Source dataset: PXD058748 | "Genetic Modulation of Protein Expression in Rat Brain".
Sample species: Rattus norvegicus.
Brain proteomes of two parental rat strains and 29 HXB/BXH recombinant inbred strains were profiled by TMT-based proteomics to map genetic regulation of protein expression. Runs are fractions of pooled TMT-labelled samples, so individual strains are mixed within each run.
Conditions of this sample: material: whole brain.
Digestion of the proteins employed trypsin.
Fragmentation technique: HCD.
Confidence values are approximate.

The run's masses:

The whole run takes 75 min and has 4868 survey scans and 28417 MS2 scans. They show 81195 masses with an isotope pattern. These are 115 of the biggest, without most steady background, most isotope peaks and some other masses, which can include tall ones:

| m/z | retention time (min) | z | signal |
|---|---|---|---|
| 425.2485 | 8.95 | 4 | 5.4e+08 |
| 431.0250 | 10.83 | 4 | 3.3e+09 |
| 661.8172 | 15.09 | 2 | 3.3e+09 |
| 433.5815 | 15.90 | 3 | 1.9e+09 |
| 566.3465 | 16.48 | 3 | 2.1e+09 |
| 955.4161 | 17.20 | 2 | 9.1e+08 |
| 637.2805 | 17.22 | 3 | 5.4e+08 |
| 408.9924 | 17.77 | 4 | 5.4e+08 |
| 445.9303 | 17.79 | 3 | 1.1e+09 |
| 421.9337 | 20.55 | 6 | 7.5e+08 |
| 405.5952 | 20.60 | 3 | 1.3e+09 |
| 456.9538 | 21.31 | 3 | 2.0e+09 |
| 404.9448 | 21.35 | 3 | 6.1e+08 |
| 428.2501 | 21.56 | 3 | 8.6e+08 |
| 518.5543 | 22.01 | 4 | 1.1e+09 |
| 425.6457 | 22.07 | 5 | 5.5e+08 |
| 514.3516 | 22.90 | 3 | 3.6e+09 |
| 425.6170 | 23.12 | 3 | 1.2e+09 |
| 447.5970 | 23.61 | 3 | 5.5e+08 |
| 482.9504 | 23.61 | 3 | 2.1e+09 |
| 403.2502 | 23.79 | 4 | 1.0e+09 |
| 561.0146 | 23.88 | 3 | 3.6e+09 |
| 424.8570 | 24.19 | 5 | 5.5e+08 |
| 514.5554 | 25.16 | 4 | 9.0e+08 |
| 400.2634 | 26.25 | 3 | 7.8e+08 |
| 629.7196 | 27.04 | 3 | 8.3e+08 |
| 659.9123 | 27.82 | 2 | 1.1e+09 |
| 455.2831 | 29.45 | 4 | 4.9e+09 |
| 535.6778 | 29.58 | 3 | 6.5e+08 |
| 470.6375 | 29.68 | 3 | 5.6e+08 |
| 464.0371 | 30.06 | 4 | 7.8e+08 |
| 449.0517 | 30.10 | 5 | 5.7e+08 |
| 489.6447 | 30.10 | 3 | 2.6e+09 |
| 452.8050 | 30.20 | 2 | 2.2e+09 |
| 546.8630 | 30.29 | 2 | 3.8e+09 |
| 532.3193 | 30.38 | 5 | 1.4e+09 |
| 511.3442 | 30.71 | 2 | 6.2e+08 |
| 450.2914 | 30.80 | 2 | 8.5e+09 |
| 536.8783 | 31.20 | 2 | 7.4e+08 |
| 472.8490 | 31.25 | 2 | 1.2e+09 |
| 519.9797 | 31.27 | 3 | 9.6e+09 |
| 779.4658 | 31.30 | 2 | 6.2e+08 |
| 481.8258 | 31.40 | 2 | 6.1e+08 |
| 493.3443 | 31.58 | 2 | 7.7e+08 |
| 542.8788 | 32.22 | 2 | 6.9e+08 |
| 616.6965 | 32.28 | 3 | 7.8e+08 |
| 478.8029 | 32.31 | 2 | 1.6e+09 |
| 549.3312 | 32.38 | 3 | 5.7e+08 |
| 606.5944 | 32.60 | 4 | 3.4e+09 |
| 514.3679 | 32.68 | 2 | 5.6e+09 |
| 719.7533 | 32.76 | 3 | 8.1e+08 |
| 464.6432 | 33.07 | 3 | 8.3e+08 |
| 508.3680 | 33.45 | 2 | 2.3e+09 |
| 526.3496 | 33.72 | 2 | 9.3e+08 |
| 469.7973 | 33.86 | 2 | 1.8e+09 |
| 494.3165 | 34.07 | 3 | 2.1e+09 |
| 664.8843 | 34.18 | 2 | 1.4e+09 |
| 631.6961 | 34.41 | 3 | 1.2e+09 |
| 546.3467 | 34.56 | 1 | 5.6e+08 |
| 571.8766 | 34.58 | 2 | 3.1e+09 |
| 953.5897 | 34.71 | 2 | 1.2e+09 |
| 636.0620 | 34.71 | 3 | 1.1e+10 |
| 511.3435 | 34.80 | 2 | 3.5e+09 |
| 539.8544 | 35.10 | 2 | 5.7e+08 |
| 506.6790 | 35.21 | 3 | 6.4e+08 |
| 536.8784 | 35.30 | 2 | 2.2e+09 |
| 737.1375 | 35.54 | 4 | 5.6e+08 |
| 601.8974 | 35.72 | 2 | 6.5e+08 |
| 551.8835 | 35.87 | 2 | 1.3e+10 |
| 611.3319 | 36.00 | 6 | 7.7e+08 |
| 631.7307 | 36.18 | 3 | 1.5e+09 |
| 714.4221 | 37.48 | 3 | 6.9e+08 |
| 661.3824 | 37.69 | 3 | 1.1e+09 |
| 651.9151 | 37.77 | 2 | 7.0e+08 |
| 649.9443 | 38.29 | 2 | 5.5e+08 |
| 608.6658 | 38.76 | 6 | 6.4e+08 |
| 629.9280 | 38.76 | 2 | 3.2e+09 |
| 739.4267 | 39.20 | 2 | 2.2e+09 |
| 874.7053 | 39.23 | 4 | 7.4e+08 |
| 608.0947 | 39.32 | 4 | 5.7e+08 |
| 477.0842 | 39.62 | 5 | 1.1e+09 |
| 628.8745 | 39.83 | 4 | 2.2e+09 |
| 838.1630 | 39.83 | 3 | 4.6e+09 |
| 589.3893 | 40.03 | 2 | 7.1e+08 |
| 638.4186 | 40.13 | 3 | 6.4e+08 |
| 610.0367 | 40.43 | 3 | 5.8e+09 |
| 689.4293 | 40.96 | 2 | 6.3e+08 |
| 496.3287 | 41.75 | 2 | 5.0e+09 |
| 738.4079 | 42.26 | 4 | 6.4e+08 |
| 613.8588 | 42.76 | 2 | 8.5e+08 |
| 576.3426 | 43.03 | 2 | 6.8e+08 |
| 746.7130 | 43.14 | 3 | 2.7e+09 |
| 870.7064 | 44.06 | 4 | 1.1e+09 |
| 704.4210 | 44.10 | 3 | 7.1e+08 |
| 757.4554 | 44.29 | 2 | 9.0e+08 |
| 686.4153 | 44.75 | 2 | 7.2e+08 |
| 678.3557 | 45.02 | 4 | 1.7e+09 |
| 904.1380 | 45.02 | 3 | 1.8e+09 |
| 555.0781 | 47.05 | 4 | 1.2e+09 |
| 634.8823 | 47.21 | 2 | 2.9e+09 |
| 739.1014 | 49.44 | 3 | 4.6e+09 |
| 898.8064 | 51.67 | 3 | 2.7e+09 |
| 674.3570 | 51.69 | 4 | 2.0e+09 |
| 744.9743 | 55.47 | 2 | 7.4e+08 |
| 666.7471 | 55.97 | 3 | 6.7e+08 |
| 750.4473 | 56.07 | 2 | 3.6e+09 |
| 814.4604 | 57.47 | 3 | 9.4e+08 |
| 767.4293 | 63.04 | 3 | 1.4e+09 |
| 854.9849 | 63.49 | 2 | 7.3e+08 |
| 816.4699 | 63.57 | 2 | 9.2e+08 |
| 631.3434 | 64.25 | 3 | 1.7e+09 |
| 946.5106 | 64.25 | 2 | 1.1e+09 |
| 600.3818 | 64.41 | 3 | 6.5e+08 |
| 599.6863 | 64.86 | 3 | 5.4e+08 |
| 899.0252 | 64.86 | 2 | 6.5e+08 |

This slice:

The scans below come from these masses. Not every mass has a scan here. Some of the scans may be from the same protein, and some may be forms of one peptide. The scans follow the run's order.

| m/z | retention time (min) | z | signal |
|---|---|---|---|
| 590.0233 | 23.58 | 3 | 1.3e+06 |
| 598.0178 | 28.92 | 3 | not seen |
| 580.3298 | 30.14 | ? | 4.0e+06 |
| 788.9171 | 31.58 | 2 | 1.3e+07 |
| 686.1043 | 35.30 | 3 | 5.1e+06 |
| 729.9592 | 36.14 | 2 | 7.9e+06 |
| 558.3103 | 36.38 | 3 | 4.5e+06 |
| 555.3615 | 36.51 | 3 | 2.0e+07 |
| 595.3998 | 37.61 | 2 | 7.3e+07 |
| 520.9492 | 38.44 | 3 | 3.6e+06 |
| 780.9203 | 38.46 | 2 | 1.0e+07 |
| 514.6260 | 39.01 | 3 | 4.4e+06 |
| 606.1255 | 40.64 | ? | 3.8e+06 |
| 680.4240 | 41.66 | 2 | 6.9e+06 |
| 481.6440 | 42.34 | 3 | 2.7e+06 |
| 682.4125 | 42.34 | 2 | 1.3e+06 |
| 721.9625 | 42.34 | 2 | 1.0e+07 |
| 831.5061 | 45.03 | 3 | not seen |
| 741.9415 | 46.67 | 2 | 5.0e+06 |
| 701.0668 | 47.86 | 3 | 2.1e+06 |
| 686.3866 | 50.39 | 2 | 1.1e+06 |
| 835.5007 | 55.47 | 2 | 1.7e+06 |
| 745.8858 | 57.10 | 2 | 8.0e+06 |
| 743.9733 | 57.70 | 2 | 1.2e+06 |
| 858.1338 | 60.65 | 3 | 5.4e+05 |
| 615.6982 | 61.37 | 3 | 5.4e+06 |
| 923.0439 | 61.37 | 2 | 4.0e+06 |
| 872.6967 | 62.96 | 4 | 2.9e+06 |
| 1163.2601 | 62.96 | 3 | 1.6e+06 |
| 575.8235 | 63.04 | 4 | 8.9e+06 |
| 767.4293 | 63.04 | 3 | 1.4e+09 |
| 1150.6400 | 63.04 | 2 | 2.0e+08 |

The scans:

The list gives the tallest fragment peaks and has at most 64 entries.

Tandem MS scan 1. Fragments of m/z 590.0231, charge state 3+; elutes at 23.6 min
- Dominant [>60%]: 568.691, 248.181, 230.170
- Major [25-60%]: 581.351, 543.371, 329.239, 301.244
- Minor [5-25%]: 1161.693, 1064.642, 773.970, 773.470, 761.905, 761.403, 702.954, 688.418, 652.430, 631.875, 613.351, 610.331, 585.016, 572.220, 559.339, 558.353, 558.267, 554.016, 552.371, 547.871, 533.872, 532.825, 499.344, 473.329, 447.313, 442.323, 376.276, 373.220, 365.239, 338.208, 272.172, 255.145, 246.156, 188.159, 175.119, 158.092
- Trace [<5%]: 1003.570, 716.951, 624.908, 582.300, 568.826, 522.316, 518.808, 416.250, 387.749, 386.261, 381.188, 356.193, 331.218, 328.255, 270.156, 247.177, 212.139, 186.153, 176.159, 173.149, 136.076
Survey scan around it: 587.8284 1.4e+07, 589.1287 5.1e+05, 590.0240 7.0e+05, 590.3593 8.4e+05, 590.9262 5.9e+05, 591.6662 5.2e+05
Interpretation: (tmt)-VLTPPK(tmt)PGM(ox)TPR, probability 0.95
Protein: F-box/WD repeat-containing protein 9 (Fbxw9, A6IY33)
Peaks accounted for: {"230.170": "cleaved tag", "568.691": "precursor-CH4SO 3+", "581.351": "y9-CH4SO 2+", "301.244": "a1", "543.371": "b3", "329.239": "b1", "547.871": "b6 2+", "175.119": "y1", "442.323": "b2", "272.172": "y2", "1161.693": "y9-CH4SO", "610.331": "y6-CH4SO", "255.145": "y2-NH3", "1064.642": "y8-CH4SO", "613.351": "y9 2+", "158.092": "y1-NH3", "552.371": "int(PPK(tmt))", "373.220": "y3", "356.193": "y3-NH3", "624.908": "b8 2+"}

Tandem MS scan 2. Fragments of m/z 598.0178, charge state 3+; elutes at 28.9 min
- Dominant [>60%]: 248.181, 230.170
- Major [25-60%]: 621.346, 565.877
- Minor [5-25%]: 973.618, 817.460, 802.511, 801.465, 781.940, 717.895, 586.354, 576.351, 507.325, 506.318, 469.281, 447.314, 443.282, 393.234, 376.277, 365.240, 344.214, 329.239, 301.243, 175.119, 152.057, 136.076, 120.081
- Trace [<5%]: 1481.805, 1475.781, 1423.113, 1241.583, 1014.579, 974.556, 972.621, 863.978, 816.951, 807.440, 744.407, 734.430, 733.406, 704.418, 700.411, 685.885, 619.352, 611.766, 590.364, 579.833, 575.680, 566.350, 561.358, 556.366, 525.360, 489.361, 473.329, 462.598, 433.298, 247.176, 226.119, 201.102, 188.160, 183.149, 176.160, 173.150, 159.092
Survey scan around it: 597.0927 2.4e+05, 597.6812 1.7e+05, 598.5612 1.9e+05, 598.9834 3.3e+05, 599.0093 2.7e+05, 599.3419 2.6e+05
Interpretation: (tmt)-YIDITRPQEAK(tmt), probability 0.99
Protein: Reticulon-1 (Rtn1, Q64548)
Peaks accounted for: {"230.170": "cleaved tag", "621.346": "b3", "586.354": "y8 2+", "817.460": "b5-H2O", "376.277": "y1", "447.314": "y2", "801.465": "y5", "576.351": "y3", "365.240": "a1", "136.076": "imm. Y", "393.234": "b1", "506.318": "b2", "700.411": "y10 2+", "734.430": "b4", "974.556": "b6-NH3", "704.418": "y4"}

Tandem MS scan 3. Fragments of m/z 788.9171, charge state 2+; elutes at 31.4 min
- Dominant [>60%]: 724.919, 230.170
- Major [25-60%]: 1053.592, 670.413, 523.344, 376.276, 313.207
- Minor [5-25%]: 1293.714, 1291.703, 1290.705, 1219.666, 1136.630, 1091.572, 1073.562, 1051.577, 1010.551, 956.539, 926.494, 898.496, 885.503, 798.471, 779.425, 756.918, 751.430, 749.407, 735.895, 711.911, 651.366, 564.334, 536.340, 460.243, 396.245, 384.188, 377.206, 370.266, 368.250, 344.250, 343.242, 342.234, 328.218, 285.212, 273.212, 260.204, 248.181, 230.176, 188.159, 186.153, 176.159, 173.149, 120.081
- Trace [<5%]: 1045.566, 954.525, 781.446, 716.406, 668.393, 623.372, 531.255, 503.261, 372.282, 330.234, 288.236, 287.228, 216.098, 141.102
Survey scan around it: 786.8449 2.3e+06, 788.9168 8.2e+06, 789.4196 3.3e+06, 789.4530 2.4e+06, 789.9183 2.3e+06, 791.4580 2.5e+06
Interpretation: (tmt)-M(ox)M(ox)PASQFFK(tmt), probability 0.99
Protein: Cytosolic 10-formyltetrahydrofolate dehydrogenase (Aldh1l1, P28037)
Peaks accounted for: {"230.170": "cleaved tag", "376.276": "y1", "523.344": "y2", "1053.592": "y7", "670.413": "y3", "885.503": "y5", "377.206": "b1", "1136.630": "y8-CH4SO", "798.471": "y4", "756.918": "precursor-CH4SO 2+", "460.243": "b2-CH4SO", "956.539": "y6", "384.188": "int(PASQ)", "120.081": "imm. F", "531.255": "int(PASQF)", "781.446": "y4-NH3"}

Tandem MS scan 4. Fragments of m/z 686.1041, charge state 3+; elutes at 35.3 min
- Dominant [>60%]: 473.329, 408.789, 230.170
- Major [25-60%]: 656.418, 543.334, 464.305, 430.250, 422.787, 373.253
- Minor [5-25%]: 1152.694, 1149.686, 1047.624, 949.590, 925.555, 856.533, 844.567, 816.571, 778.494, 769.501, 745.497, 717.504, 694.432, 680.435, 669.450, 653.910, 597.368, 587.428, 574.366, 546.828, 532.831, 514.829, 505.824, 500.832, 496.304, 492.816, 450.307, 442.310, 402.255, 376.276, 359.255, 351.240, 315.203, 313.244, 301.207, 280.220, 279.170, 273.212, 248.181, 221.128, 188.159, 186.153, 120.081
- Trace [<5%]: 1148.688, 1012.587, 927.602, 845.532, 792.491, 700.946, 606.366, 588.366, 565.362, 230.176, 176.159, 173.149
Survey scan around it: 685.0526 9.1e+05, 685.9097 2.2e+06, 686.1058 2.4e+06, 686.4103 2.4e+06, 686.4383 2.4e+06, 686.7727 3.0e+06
Interpretation: (tmt)-AEILLSSSK(tmt)PVPK(tmt), probability 0.99
Protein: Nexilin (Nexn, Q9Z2J4)
Peaks accounted for: {"230.170": "cleaved tag", "473.329": "y2", "430.250": "b2", "656.418": "b4", "543.334": "b3", "669.450": "y4", "301.207": "b1", "769.501": "b5", "376.276": "y1", "694.432": "b9 2+", "402.255": "a2", "680.435": "precursor-NH3 3+", "273.212": "a1", "856.533": "b6", "925.555": "b7-H2O", "792.491": "b11 2+", "700.946": "y9 2+", "1012.587": "b8-H2O"}

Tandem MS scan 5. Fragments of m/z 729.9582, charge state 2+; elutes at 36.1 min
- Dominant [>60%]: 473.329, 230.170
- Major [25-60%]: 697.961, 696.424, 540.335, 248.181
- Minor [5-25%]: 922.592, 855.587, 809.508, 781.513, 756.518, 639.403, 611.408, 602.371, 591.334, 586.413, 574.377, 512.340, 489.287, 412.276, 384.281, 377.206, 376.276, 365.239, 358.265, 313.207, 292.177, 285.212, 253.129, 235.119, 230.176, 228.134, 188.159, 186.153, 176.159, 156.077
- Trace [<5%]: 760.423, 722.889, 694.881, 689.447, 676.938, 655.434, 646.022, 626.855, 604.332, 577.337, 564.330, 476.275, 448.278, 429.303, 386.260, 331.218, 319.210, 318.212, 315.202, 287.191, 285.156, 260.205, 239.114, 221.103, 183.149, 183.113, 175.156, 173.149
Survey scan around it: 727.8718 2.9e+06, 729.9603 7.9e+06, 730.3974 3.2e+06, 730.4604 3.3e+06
Interpretation: (tmt)-M(ox)VQVGLLPK(tmt), probability 0.99
Protein: Kinesin-associated protein 3 (Kifap3, A0A0G2K0P1)
Peaks accounted for: {"473.329": "y2", "230.170": "cleaved tag", "540.335": "b3-CH4SO", "696.424": "b5-CH4SO", "697.961": "precursor-CH4SO 2+", "809.508": "b6-CH4SO", "358.265": "y1-H2O", "376.276": "y1", "412.276": "b2-CH4SO", "922.592": "b7-CH4SO", "639.403": "b4-CH4SO", "377.206": "b1", "586.413": "y3", "756.518": "y5", "855.587": "y6", "604.332": "b3", "760.423": "b5", "448.278": "a2", "285.156": "int(QVG)", "476.275": "b2"}

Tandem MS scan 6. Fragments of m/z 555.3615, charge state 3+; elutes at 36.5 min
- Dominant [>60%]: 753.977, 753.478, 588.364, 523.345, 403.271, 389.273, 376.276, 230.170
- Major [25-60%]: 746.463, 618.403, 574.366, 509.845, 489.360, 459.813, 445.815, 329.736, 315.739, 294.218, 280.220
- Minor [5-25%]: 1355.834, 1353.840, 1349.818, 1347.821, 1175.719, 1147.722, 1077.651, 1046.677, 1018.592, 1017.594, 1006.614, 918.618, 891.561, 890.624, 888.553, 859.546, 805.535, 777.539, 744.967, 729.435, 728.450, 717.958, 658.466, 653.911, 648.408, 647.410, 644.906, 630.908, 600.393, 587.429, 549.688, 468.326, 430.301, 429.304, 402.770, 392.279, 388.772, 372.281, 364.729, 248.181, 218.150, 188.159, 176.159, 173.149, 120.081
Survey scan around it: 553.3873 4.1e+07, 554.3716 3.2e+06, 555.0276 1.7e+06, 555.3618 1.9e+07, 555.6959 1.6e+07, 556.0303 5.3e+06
Interpretation: (tmt)-K(tmt)AFLQELK(tmt), probability 0.99
Protein: Glutamate carboxypeptidase 2 (Folh1, P70627)
Peaks accounted for: {"403.271": "b3 2+", "230.170": "cleaved tag", "588.364": "b6 2+", "376.276": "y1", "489.360": "y2", "329.736": "b2 2+", "746.463": "y4", "618.403": "y3", "459.813": "b4 2+", "294.218": "b1 2+", "859.546": "y5", "549.688": "precursor-NH3 3+", "805.535": "b3", "1077.651": "y7", "729.435": "y4-NH3", "587.429": "b1", "918.618": "b4", "1175.719": "b6", "1006.614": "y6", "658.466": "b2", "1046.677": "b5", "644.906": "b7 2+", "777.539": "a3", "600.393": "y3-H2O", "890.624": "a4", "364.729": "y4-H2O 2+", "120.081": "imm. F", "728.450": "y4-H2O", "1147.722": "a6"}

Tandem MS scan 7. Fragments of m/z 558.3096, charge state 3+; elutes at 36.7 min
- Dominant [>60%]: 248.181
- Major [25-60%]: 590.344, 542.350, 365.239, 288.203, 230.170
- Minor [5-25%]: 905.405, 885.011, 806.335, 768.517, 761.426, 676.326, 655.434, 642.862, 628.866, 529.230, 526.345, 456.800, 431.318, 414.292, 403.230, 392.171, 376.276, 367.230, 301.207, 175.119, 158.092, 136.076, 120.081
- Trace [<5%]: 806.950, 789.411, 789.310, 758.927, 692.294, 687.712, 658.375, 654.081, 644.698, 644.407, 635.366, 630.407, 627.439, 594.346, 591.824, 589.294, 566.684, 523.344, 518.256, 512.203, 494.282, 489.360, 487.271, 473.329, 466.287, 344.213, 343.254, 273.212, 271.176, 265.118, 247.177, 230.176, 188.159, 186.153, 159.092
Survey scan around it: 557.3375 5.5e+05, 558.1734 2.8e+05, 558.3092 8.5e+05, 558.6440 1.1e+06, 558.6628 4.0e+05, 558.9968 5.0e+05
Interpretation: (tmt)-ALQLLVNYHGC(cam)R, probability 0.99
Protein: Similar to 3110080A02Rik protein (Predicted) (Ttpal, A6JX39)
Peaks accounted for: {"230.170": "cleaved tag", "542.350": "b3", "655.434": "b4", "136.076": "imm. Y", "175.119": "y1", "806.335": "y6", "414.292": "b2", "301.207": "b1", "905.405": "y7", "768.517": "b5", "529.230": "y4", "392.171": "y3", "158.092": "y1-NH3", "627.439": "a4", "692.294": "y5", "265.118": "y4 2+", "789.310": "y6-NH3", "273.212": "a1", "512.203": "y4-NH3"}

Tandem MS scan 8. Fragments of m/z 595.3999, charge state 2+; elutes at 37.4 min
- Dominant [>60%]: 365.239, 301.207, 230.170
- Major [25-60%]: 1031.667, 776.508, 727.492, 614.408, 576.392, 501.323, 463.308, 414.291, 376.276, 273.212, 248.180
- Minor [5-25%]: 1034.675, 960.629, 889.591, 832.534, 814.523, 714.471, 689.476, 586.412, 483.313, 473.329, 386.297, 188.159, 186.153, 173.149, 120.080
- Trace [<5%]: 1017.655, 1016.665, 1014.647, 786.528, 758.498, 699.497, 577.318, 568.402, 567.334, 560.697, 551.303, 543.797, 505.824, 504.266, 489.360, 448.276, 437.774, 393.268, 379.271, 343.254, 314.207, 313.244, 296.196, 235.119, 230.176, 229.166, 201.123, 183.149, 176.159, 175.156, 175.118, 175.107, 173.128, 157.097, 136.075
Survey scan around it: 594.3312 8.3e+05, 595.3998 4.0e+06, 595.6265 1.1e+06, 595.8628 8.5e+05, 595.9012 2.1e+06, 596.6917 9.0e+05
Interpretation: (tmt)-AISLLSK(tmt), probability 0.90
Protein: Damage-control phosphatase ARMT1 (Armt1, Q6AYT5)
Peaks accounted for: {"230.170": "cleaved tag", "301.207": "b1", "501.323": "b3", "776.508": "y5", "614.408": "b4", "463.308": "y2", "414.291": "b2", "376.276": "y1", "576.392": "y3", "273.212": "a1", "727.492": "b5", "889.591": "y6", "386.297": "a2", "689.476": "y4", "586.412": "a4", "814.523": "b6", "483.313": "b3-H2O", "473.329": "a3", "699.497": "a5", "201.123": "int(IS)", "296.196": "int(ISL-H2O)", "173.128": "int(IS-CO)", "314.207": "int(ISL)", "758.498": "y5-H2O", "786.528": "a6"}

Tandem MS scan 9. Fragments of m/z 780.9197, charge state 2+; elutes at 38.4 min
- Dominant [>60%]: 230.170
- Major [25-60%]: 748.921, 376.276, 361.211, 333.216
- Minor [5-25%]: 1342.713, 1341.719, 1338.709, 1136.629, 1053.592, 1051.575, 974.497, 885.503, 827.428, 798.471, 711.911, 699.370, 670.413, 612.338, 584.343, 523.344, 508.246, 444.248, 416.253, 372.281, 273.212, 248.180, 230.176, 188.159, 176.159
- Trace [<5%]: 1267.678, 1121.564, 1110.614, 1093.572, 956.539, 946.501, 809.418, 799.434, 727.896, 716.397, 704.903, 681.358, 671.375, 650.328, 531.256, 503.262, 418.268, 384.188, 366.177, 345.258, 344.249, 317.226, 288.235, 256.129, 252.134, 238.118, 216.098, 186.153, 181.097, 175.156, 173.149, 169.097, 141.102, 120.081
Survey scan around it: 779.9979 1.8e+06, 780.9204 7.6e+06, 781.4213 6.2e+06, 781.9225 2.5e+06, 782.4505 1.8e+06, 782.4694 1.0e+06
Compared with scan 3, the neutral mass is about 15.99 Da lighter. Recurring here: that scan's y1, y2, y3, y4, y5, y6 and y7. Shifted by that mass: scan 3's b1 to 361.211.
Interpretation: (tmt)-MM(ox)PASQFFK(tmt), probability 0.95
Protein: Cytosolic 10-formyltetrahydrofolate dehydrogenase (Aldh1l1, P28037)
Peaks accounted for: {"230.170": "cleaved tag", "361.211": "b1", "748.921": "precursor-CH4SO 2+", "333.216": "a1", "376.276": "y1", "523.344": "y2", "1053.592": "y7", "444.248": "b2-CH4SO", "670.413": "y3", "1136.629": "y8-CH4SO", "885.503": "y5", "827.428": "b6-CH4SO", "612.338": "b4-CH4SO", "798.471": "y4", "699.370": "b5-CH4SO", "974.497": "b7-CH4SO", "508.246": "b2", "384.188": "int(PASQ)", "956.539": "y6", "1121.564": "b8-CH4SO", "120.081": "imm. F", "256.129": "int(PAS)", "238.118": "int(PAS-H2O)", "531.256": "int(PASQF)"}

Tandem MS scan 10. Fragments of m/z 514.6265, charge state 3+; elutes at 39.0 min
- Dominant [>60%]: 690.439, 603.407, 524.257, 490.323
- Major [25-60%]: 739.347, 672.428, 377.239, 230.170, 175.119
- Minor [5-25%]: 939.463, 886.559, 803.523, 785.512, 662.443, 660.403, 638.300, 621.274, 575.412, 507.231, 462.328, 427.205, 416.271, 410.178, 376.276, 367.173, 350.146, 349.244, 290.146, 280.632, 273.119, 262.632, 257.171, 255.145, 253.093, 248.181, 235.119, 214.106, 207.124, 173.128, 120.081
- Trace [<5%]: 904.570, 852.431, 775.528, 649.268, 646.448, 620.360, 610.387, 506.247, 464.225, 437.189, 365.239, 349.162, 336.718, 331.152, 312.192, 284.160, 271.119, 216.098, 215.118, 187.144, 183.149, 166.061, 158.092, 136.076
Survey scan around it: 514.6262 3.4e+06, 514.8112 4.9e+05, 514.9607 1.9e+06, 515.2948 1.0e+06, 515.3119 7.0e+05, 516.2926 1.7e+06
Interpretation: (tmt)-FLISLTNPHDR, probability 0.99
Protein: Golgi brefeldin A resistant guanine nucleotide exchange factor 1 (Gbf1, F1M8X9)
Peaks accounted for: {"490.323": "b2", "524.257": "y4", "690.439": "b4", "603.407": "b3", "377.239": "b1", "175.119": "y1", "672.428": "b4-H2O", "230.170": "cleaved tag", "739.347": "y6", "427.205": "y3", "235.119": "int(PH)", "638.300": "y5", "290.146": "y2", "262.632": "y4 2+", "462.328": "a2", "214.106": "y3 2+", "507.231": "y4-NH3", "349.244": "a1", "410.178": "y3-NH3", "803.523": "b5", "939.463": "y8", "575.412": "a3", "253.093": "int(HD)", "120.081": "imm. F", "662.443": "a4", "785.512": "b5-H2O", "350.146": "int(PHD)", "621.274": "y5-NH3", "886.559": "b6-H2O", "207.124": "int(PH-CO)", "273.119": "y2-NH3", "852.431": "y7", "775.528": "a5", "506.247": "y4-H2O", "216.098": "int(TN)", "158.092": "y1-NH3", "349.162": "int(NPH)", "904.570": "b6"}

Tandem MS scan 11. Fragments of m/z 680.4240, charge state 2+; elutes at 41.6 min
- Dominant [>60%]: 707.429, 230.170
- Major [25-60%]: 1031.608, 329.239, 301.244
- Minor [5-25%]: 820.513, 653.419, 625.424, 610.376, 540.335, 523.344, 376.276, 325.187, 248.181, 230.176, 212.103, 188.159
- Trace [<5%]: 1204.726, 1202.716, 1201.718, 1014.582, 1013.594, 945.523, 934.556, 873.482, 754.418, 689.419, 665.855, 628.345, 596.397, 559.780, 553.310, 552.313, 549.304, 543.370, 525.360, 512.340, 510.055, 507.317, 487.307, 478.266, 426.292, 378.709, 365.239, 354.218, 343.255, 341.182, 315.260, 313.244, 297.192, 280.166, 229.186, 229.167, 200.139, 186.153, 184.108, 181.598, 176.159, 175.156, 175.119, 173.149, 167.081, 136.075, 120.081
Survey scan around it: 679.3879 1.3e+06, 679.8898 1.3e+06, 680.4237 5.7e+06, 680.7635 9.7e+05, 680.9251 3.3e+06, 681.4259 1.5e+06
Interpretation: (tmt)-VPNLPSFK(tmt), probability 0.99
Protein: Adaptor related protein complex 3 subunit sigma 1 (Ap3s1, A0ABK0LFZ5)
Peaks accounted for: {"230.170": "cleaved tag", "707.429": "y4", "301.244": "a1", "329.239": "b1", "1031.608": "y7", "212.103": "int(PN)", "376.276": "y1", "523.344": "y2", "540.335": "b3", "325.187": "int(PNL)", "610.376": "y3", "820.513": "y5", "625.424": "a4", "653.419": "b4", "120.081": "imm. F", "934.556": "y6", "354.218": "y4 2+", "184.108": "int(PN-CO)", "689.419": "y4-H2O", "512.340": "a3", "1014.582": "y7-NH3", "426.292": "b2", "1013.594": "y7-H2O"}

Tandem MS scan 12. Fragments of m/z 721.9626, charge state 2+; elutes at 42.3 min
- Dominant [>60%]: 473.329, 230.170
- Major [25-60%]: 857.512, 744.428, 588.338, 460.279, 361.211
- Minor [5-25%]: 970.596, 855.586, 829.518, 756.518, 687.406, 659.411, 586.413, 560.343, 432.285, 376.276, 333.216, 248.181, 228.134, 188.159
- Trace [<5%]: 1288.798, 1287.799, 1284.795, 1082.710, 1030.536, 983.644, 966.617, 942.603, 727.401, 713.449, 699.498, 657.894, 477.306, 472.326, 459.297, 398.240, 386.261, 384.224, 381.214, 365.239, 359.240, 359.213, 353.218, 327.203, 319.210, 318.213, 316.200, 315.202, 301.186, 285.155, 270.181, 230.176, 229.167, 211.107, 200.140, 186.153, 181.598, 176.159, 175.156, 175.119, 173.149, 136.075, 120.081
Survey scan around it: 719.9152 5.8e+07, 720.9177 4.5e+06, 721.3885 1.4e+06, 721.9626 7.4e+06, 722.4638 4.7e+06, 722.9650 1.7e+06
Against scan 5, the neutral mass is about 15.99 Da lighter. Shared peaks include scan 5's y1, y2, y3, y5 and y6. Shifted by that mass: that scan's b1 to 361.211, b2 to 460.279, b3 to 588.338, b5 to 744.428.
Interpretation: (tmt)-MVQVGLLPK(tmt), probability 0.99
Protein: Kinesin-associated protein 3 (Kifap3, A0A0G2K0P1)
Peaks accounted for: {"473.329": "y2", "230.170": "cleaved tag", "361.211": "b1", "588.338": "b3", "744.428": "b5", "857.512": "b6", "460.279": "b2", "333.216": "a1", "376.276": "y1", "829.518": "a6", "687.406": "b4", "970.596": "b7", "756.518": "y5", "586.413": "y3", "432.285": "a2", "560.343": "a3", "855.586": "y6", "659.411": "a4", "228.134": "int(VQ)", "398.240": "int(QVGL)", "942.603": "a7", "285.155": "int(QVG)", "1082.710": "y8", "983.644": "y7", "727.401": "b5-NH3", "699.498": "y4", "713.449": "precursor-NH3 2+", "384.224": "int(VQVG)", "966.617": "y7-NH3", "270.181": "int(VGL)", "327.203": "int(VQV)", "200.140": "int(VQ-CO)"}

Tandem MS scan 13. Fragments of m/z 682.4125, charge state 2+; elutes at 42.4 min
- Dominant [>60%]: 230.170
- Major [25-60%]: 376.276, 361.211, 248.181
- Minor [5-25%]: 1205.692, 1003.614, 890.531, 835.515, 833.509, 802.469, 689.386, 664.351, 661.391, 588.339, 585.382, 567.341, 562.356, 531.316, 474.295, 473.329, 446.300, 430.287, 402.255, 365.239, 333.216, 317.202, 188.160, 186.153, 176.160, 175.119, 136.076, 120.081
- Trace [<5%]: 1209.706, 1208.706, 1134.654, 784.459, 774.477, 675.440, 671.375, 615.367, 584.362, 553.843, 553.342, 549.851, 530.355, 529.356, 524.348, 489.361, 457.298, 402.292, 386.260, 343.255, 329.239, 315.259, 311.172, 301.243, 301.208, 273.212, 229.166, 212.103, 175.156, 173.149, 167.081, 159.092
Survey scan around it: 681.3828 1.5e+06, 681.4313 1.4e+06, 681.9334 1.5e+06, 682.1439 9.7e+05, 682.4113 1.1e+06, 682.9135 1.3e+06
Interpretation: (ac)-MK(tmt)GTLWK(tmt), probability 0.70
Protein: RCG36748 (rCG_36748, A6JSE2), if the peptide is right
Peaks accounted for: {"230.170": "cleaved tag", "376.276": "y1", "562.356": "y2", "689.386": "b4", "802.469": "b5", "661.391": "a4", "531.316": "b2", "588.339": "b3", "833.509": "y5", "675.440": "y3", "774.477": "a5", "159.092": "imm. W", "671.375": "b4-H2O", "784.459": "b5-H2O"}

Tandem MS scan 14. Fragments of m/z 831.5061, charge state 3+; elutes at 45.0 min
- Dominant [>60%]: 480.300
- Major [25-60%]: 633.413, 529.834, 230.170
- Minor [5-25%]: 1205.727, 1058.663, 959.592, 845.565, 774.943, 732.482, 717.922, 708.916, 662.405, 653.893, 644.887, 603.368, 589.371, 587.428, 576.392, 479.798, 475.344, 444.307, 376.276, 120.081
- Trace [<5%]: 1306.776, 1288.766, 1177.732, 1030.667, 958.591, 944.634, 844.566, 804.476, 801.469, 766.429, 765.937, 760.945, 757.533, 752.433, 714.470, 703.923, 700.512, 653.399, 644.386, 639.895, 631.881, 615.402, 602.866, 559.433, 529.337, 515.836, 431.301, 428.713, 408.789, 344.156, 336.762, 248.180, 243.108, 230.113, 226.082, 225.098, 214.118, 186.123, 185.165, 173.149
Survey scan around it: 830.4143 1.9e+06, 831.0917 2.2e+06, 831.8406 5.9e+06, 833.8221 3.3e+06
Interpretation: (tmt)-K(tmt)LGSDVFTQNVIVGTVK(tmt), probability 0.99
Protein: Calcium-independent phospholipase A2-gamma (Pnpla8, D3ZRC4)
Peaks accounted for: {"480.300": "b5 2+", "230.170": "cleaved tag", "529.834": "b6 2+", "633.413": "y4", "603.368": "b7 2+", "959.592": "b5", "376.276": "y1", "644.887": "b8-H2O 2+", "732.482": "y5", "774.943": "b10 2+", "717.922": "b9 2+", "653.893": "b8 2+", "845.565": "y6", "475.344": "y2", "1058.663": "b6", "587.428": "b1", "708.916": "b9-H2O 2+", "1205.727": "b7", "120.081": "imm. F", "576.392": "y3", "1177.732": "a7", "186.123": "int(NV-CO)", "230.113": "int(TQ)", "766.429": "b10-NH3 2+", "243.108": "int(QN)", "559.433": "a1", "615.402": "y4-H2O", "1288.766": "b8-H2O", "1306.776": "b8", "944.634": "y7", "344.156": "int(TQN)", "700.512": "b2", "844.566": "b4", "765.937": "b10-H2O 2+", "757.533": "b3", "214.118": "int(NV)", "1030.667": "a6", "714.470": "y5-H2O"}

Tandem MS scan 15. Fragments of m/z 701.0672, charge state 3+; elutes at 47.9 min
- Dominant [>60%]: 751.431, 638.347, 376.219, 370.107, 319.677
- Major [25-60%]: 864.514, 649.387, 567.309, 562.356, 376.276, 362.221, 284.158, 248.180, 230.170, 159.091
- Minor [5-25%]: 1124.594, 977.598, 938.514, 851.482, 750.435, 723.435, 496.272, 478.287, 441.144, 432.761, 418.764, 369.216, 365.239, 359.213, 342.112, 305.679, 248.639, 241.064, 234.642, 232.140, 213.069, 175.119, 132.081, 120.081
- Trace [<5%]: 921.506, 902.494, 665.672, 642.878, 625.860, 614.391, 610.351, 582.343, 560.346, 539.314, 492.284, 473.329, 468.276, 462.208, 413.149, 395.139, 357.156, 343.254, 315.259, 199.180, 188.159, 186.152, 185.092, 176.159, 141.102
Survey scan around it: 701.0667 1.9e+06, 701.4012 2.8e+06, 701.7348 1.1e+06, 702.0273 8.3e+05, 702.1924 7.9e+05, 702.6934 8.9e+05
Interpretation: (tmt)-EHAAIILWSTTSWK(tmt), probability 0.99
Protein: Elongator complex protein 2 (Elp2, Q496Z0)
Peaks accounted for: {"319.677": "b4 2+", "638.347": "b4", "376.219": "b5 2+", "751.431": "b5", "376.276": "y1", "230.170": "cleaved tag", "284.158": "b3 2+", "159.091": "imm. W", "562.356": "y2", "649.387": "y3", "864.514": "b6", "567.309": "b3", "496.272": "b2", "432.761": "b6 2+", "938.514": "y6", "750.435": "y4", "248.639": "b2 2+", "977.598": "b7", "851.482": "y5", "359.213": "b1", "723.435": "a5", "1124.594": "y7", "610.351": "a4", "468.276": "a2", "582.343": "b8 2+", "625.860": "b9 2+", "539.314": "a3"}

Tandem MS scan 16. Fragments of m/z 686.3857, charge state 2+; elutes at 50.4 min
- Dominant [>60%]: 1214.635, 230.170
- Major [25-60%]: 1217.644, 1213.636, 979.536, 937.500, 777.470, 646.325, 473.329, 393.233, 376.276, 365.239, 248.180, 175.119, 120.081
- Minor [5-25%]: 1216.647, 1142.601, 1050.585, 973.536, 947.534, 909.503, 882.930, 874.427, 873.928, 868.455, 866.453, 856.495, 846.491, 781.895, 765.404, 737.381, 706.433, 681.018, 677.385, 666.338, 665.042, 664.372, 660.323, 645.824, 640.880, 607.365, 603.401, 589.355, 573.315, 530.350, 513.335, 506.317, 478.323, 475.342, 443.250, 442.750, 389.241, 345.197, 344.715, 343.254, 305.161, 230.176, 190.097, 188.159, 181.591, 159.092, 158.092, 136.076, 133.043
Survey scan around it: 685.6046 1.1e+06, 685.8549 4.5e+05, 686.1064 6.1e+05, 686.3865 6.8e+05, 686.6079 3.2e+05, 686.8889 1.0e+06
Interpretation: (tmt)-YLTVAC(cam)IFR, probability 0.99
Protein: a variant or close relative of Tubulin beta-4B chain (Tubb4b, Q6P9T8)
Peaks accounted for: {"230.170": "cleaved tag", "175.119": "y1", "979.536": "y8", "937.500": "b6", "777.470": "b5", "393.233": "b1", "120.081": "imm. F", "365.239": "a1", "866.453": "y7", "706.433": "b4", "506.317": "b2", "607.365": "b3", "305.161": "y2-NH3", "909.503": "a6", "1050.585": "b7", "136.076": "imm. Y", "158.092": "y1-NH3", "677.385": "precursor-H2O 2+", "765.404": "y6", "666.338": "y5", "133.043": "imm. C(cam)", "478.323": "a2", "589.355": "b3-H2O"}

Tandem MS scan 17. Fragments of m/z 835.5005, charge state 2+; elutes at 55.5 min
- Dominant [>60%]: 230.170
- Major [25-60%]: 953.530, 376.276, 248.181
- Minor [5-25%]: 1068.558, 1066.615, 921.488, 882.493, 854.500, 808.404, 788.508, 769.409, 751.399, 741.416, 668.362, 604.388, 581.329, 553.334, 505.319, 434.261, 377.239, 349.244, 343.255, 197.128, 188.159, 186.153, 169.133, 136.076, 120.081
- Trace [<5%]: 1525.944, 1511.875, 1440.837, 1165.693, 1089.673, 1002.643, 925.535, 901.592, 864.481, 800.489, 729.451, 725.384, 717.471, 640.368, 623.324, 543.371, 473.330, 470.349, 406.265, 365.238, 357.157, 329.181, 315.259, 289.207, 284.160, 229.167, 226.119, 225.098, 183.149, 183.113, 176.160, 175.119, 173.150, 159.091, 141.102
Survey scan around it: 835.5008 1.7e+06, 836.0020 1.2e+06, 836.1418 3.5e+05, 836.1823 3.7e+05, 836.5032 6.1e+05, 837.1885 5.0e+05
Interpretation: (tmt)-FGFSTLALVEK(tmt), probability 0.99
Protein: Target of rapamycin complex 2 subunit MAPKAP1 (Mapkap1, Q6AYF1)
Peaks accounted for: {"230.170": "cleaved tag", "376.276": "y1", "953.530": "b7", "769.409": "b5", "882.493": "b6", "505.319": "y2", "377.239": "b1", "434.261": "b2", "1066.615": "b8", "120.081": "imm. F", "668.362": "b4", "604.388": "y3", "553.334": "a3", "349.244": "a1", "788.508": "y5", "581.329": "b3", "854.500": "a6", "751.399": "b5-H2O", "741.416": "a5", "864.481": "b6-H2O", "717.471": "y4", "1165.693": "b9", "901.592": "y6", "1002.643": "y7", "1089.673": "y8", "406.265": "a2", "640.368": "a4", "925.535": "a7"}

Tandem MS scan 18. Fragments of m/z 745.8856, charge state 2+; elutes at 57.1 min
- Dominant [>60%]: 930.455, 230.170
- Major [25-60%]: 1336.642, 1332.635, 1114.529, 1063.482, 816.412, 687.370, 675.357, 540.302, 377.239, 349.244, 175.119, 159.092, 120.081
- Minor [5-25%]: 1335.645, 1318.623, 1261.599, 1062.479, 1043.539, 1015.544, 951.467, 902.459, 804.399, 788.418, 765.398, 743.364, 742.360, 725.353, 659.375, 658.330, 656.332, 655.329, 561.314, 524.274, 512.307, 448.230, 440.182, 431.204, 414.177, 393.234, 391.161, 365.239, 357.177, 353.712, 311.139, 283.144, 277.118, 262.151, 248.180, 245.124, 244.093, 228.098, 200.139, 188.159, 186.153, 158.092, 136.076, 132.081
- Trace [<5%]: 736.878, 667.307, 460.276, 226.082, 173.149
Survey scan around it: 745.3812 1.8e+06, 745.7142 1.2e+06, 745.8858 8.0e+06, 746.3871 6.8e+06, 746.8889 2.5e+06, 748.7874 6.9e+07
Interpretation: (tmt)-FYFENLWSR, probability 0.99
Protein: Calcium/calmodulin-dependent protein kinase type II subunit alpha (Camk2a, P11275)
Peaks accounted for: {"230.170": "cleaved tag", "930.455": "b5", "159.092": "imm. W", "816.412": "b4", "120.081": "imm. F", "377.239": "b1", "540.302": "b2", "175.119": "y1", "1114.529": "y8", "687.370": "b3", "675.357": "y5", "349.244": "a1", "1043.539": "b6", "951.467": "y7", "136.076": "imm. Y", "283.144": "int(YF-CO)", "1015.544": "a6", "902.459": "a5", "512.307": "a2", "245.124": "y2-NH3", "431.204": "y3-NH3", "448.230": "y3", "158.092": "y1-NH3", "262.151": "y2", "561.314": "y4", "391.161": "int(FEN)", "311.139": "int(YF)", "659.375": "a3", "658.330": "y5-NH3", "788.418": "a4", "277.118": "int(FE)", "804.399": "y6", "440.182": "int(YFE)", "357.177": "int(ENL)", "244.093": "int(EN)", "226.082": "int(EN-H2O)", "736.878": "precursor-H2O 2+"}

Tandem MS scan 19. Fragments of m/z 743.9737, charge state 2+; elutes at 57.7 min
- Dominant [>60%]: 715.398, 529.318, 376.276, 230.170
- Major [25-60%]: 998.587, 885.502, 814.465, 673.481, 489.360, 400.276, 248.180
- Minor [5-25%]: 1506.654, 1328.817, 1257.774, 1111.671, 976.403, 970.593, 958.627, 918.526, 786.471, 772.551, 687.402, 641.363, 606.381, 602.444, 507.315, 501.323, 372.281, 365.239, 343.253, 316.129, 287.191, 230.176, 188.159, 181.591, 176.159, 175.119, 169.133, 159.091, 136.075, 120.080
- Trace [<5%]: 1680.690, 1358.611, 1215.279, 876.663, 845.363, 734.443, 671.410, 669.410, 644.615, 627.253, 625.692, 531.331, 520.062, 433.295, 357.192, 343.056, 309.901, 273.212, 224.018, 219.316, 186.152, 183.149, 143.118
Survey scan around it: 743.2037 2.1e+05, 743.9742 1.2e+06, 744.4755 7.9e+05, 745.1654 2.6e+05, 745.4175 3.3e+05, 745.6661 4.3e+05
Interpretation: (tmt)-GLEWVALIK(tmt), probability 0.99
Protein: Ig-like domain-containing protein (A0ABK0LDR5)
Peaks accounted for: {"230.170": "cleaved tag", "529.318": "b3", "376.276": "y1", "715.398": "b4", "885.502": "b6", "673.481": "y4", "814.465": "b5", "998.587": "b7", "489.360": "y2", "400.276": "b2", "287.191": "b1", "372.281": "a2", "687.402": "a4", "602.444": "y3", "772.551": "y5", "958.627": "y6", "786.471": "a5", "501.323": "a3", "1111.671": "b8", "159.091": "imm. W", "316.129": "int(EW)", "970.593": "a7", "357.192": "int(WVA)"}

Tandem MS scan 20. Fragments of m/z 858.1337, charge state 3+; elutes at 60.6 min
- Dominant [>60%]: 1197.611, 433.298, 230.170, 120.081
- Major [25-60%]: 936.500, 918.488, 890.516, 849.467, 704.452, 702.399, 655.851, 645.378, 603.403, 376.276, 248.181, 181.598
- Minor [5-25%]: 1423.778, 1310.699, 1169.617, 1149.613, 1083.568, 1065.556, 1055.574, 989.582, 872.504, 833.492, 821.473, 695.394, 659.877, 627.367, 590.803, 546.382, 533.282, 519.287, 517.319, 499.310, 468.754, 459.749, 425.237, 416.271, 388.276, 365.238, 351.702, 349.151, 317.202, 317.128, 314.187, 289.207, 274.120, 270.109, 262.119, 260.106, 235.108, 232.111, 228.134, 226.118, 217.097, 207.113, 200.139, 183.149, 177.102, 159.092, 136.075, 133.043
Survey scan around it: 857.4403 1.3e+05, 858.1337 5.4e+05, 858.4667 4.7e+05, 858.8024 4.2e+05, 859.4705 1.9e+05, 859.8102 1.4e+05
Interpretation: (tmt)-SVTQGFSFNILC(cam)VGETGIGK(tmt), probability 0.99
Protein: Septin-8 (Septin8, B0BNF1)
Peaks accounted for: {"433.298": "y2", "120.081": "imm. F", "230.170": "cleaved tag", "1197.611": "b9", "849.467": "b6", "702.399": "b5", "603.403": "y4", "936.500": "b7", "890.516": "y7", "645.378": "b4", "918.488": "b7-H2O", "376.276": "y1", "704.452": "y5", "517.319": "b3", "1083.568": "b8", "546.382": "y3", "416.271": "b2", "821.473": "a6", "232.111": "int(C(cam)V-CO)", "207.113": "int(FS-CO)", "262.119": "int(FN)", "989.582": "y8", "274.120": "int(LC(cam))", "317.202": "b1", "1065.556": "b8-H2O", "349.151": "int(SFN)", "1169.617": "a9", "1310.699": "b10", "235.108": "int(FS)", "1055.574": "a8", "228.134": "int(NI)", "317.128": "int(C(cam)VG)", "217.097": "int(FS-H2O)", "1423.778": "b11", "1149.613": "y9", "833.492": "y6", "388.276": "a2", "872.504": "y7-H2O", "200.139": "int(NI-CO)", "260.106": "int(C(cam)V)", "627.367": "b4-H2O", "289.207": "a1", "133.043": "imm. C(cam)", "499.310": "b3-H2O"}

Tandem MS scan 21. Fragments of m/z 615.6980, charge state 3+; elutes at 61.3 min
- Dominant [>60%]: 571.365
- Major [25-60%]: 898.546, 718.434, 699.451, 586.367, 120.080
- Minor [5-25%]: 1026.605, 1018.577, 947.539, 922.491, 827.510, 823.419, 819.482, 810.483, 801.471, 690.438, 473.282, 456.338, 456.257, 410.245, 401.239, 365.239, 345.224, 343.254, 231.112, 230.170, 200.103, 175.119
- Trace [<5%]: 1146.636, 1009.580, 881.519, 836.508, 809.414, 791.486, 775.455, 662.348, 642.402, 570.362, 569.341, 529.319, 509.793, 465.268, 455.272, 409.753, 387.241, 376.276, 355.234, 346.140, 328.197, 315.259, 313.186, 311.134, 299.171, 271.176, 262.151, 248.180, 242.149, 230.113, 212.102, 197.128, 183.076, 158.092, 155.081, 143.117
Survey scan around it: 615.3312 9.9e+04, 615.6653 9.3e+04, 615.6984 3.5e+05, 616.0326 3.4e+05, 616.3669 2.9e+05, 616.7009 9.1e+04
Interpretation: (tmt)-LLDFTQAQLLQGLR, probability 0.99
Protein: NBAS subunit of NRZ tethering complex (Nbas, F1M0U5)
Peaks accounted for: {"571.365": "b3", "718.434": "b4", "586.367": "y5", "120.080": "imm. F", "699.451": "y6", "898.546": "y8", "827.510": "y7", "819.482": "b5", "801.471": "b5-H2O", "343.254": "b1", "473.282": "y4", "230.170": "cleaved tag", "456.338": "b2", "175.119": "y1", "345.224": "y3", "947.539": "b6", "456.257": "y4-NH3", "690.438": "a4", "810.483": "y7-NH3", "1026.605": "y9", "200.103": "int(QA)", "1018.577": "b7", "315.259": "a1", "242.149": "int(QL)", "299.171": "int(LQG)", "230.113": "int(TQ)", "158.092": "y1-NH3", "1009.580": "y9-NH3", "313.186": "int(AQL)", "1146.636": "b8", "881.519": "y8-NH3", "212.102": "int(TQ-H2O)", "791.486": "a5", "455.272": "y4-H2O", "569.341": "y5-NH3", "355.234": "int(QLL)", "271.176": "y2-NH3", "328.197": "y3-NH3"}

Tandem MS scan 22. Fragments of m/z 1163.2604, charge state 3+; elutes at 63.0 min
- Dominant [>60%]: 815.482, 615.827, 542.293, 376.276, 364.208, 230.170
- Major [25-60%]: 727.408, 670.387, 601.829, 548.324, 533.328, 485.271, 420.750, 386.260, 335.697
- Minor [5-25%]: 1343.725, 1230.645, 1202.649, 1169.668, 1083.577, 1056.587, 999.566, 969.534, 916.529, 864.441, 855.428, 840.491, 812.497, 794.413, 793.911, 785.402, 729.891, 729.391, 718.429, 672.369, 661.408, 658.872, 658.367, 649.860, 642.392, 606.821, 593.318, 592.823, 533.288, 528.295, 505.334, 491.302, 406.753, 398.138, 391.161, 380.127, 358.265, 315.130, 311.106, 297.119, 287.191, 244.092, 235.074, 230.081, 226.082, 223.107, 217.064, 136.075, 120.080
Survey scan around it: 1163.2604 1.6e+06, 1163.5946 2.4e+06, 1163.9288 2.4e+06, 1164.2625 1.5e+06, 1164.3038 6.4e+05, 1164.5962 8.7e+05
Interpretation: (tmt)-GVFHGIENFINEASYM(ox)SILGM(ox)TPGLGDK(tmt), probability 0.99
Protein: Glutamate dehydrogenase 1, mitochondrial (Glud1, P10860)
Peaks accounted for: {"542.293": "b8 2+", "376.276": "y1", "815.482": "y6", "364.208": "b5 2+", "230.170": "cleaved tag", "615.827": "b9 2+", "533.328": "b3", "670.387": "b4", "727.408": "b5", "386.260": "b2", "485.271": "b7 2+", "548.324": "y3", "335.697": "b4 2+", "420.750": "b6 2+", "642.392": "a4", "1056.587": "y9-CH4SO", "1083.577": "b8", "840.491": "b6", "358.265": "a2", "969.534": "b7", "718.429": "y5", "1230.645": "b9", "244.092": "int(EN)", "812.497": "a6", "136.075": "imm. Y", "505.334": "a3", "287.191": "b1", "672.369": "b10 2+", "794.413": "b12 2+ isotope", "729.891": "b11 2+ isotope", "1202.649": "a9", "661.408": "y4", "793.911": "b12 2+", "491.302": "y2", "729.391": "b11 2+", "1169.668": "y10-CH4SO", "916.529": "y7", "380.127": "int(SYM(ox)-H2O)", "120.080": "imm. F", "315.130": "int(NEA)", "235.074": "int(M(ox)S)", "311.106": "int(YM(ox))", "226.082": "int(EN-H2O)", "217.064": "int(M(ox)S-H2O)", "1343.725": "b10", "999.566": "y8-CH4SO", "533.288": "b8-H2O 2+", "297.119": "int(NEA-H2O)", "398.138": "int(SYM(ox))", "606.821": "b9-H2O 2+", "391.161": "int(ENF)", "785.402": "b12-NH3 2+"}

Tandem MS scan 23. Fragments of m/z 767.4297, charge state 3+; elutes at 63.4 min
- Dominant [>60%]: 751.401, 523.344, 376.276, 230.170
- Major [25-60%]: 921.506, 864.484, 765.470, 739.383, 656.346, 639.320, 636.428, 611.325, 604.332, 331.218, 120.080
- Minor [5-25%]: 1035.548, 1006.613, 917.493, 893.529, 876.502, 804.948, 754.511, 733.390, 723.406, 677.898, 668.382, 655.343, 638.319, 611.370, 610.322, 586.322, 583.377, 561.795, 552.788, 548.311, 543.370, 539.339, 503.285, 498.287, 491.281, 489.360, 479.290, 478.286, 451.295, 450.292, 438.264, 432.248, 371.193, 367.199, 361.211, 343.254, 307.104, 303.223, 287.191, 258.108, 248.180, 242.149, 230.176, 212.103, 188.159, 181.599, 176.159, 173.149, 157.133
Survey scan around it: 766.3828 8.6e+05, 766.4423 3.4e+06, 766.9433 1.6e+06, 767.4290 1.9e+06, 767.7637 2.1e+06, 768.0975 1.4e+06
Interpretation: (tmt)-MAATFIGNSTAIQELFK(tmt), probability 0.99
Protein: a variant or close relative of Tubulin beta-4B chain (Tubb4b, Q6P9T8)
Peaks accounted for: {"230.170": "cleaved tag", "751.401": "b5", "376.276": "y1", "523.344": "y2", "604.332": "b4", "120.080": "imm. F", "864.484": "b6", "636.428": "y3", "921.506": "b7", "765.470": "y4", "503.285": "b3", "733.390": "b5-H2O", "586.322": "b4-H2O", "893.529": "y5", "432.248": "b2", "723.406": "a5", "258.108": "int(QE)", "361.211": "b1", "876.502": "y5-NH3", "1035.548": "b8", "1006.613": "y6", "242.149": "int(IQ)", "371.193": "int(IQE)", "438.264": "y5-H2O 2+"}

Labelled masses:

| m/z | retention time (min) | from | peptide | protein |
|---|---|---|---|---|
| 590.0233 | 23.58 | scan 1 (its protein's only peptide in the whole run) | (tmt)-VLTPPK(tmt)PGM(ox)TPR | Fbxw9 (rests on one peptide) |
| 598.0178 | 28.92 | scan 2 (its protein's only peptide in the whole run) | (tmt)-YIDITRPQEAK(tmt) | Rtn1 (rests on one peptide) |
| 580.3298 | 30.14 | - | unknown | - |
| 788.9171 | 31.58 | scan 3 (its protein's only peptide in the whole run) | (tmt)-M(ox)M(ox)PASQFFK(tmt) | Aldh1l1 (rests on one peptide) |
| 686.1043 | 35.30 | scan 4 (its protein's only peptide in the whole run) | (tmt)-AEILLSSSK(tmt)PVPK(tmt) | Nexn (rests on one peptide) |
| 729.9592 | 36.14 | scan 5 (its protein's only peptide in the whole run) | (tmt)-M(ox)VQVGLLPK(tmt) | Kifap3 (rests on one peptide) |
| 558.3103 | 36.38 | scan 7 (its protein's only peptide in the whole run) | (tmt)-ALQLLVNYHGC(cam)R | Ttpal (rests on one peptide) |
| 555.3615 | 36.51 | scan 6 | (tmt)-K(tmt)AFLQELK(tmt) | Folh1 |
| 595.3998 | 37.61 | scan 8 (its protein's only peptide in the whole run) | (tmt)-AISLLSK(tmt) | Armt1 (rests on one peptide) |
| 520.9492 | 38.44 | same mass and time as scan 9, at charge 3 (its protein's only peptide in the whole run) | (tmt)-MM(ox)PASQFFK(tmt) | Aldh1l1 (rests on one peptide) |
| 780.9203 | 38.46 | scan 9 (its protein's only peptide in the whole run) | (tmt)-MM(ox)PASQFFK(tmt) | Aldh1l1 (rests on one peptide) |
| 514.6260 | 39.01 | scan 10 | (tmt)-FLISLTNPHDR | Gbf1 |
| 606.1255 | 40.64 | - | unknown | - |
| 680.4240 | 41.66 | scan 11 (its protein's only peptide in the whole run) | (tmt)-VPNLPSFK(tmt) | Ap3s1 (rests on one peptide) |
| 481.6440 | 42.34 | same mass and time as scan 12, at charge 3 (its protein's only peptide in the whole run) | (tmt)-MVQVGLLPK(tmt) | Kifap3 (rests on one peptide) |
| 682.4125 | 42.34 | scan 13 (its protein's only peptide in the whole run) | (ac)-MK(tmt)GTLWK(tmt) (uncertain) | RCG36748 (A6JSE2), if the peptide is right (rests on one peptide) |
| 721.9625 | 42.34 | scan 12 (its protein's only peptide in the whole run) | (tmt)-MVQVGLLPK(tmt) | Kifap3 (rests on one peptide) |
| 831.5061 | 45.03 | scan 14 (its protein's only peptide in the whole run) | (tmt)-K(tmt)LGSDVFTQNVIVGTVK(tmt) | Pnpla8 (rests on one peptide) |
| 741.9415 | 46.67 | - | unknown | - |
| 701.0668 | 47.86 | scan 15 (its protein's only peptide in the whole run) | (tmt)-EHAAIILWSTTSWK(tmt) | Elp2 (rests on one peptide) |
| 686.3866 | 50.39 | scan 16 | (tmt)-YLTVAC(cam)IFR | a variant or close relative of Tubb4b |
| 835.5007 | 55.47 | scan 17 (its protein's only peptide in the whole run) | (tmt)-FGFSTLALVEK(tmt) | Mapkap1 (rests on one peptide) |
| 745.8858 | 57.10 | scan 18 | (tmt)-FYFENLWSR | Camk2a |
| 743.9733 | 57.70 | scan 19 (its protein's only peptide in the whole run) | (tmt)-GLEWVALIK(tmt) | Ig-like domain-containing protein (A0ABK0LDR5) (rests on one peptide) |
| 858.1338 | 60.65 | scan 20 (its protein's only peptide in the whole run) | (tmt)-SVTQGFSFNILC(cam)VGETGIGK(tmt) | Septin8 (rests on one peptide) |
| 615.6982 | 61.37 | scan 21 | (tmt)-LLDFTQAQLLQGLR | Nbas |
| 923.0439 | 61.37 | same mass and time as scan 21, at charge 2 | (tmt)-LLDFTQAQLLQGLR | Nbas |
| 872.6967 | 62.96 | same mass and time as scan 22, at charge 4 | (tmt)-GVFHGIENFINEASYM(ox)SILGM(ox)TPGLGDK(tmt) | Glud1 |
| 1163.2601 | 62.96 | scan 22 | (tmt)-GVFHGIENFINEASYM(ox)SILGM(ox)TPGLGDK(tmt) | Glud1 |
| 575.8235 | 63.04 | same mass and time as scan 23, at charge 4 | (tmt)-MAATFIGNSTAIQELFK(tmt) | a variant or close relative of Tubb4b |
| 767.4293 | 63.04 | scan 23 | (tmt)-MAATFIGNSTAIQELFK(tmt) | a variant or close relative of Tubb4b |
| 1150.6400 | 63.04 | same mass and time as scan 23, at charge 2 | (tmt)-MAATFIGNSTAIQELFK(tmt) | a variant or close relative of Tubb4b |

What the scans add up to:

- Scans 16 and 23: 2 peptides of Tubulin beta-4B chain (Tubb4b, Q6P9T8) or of its close relatives.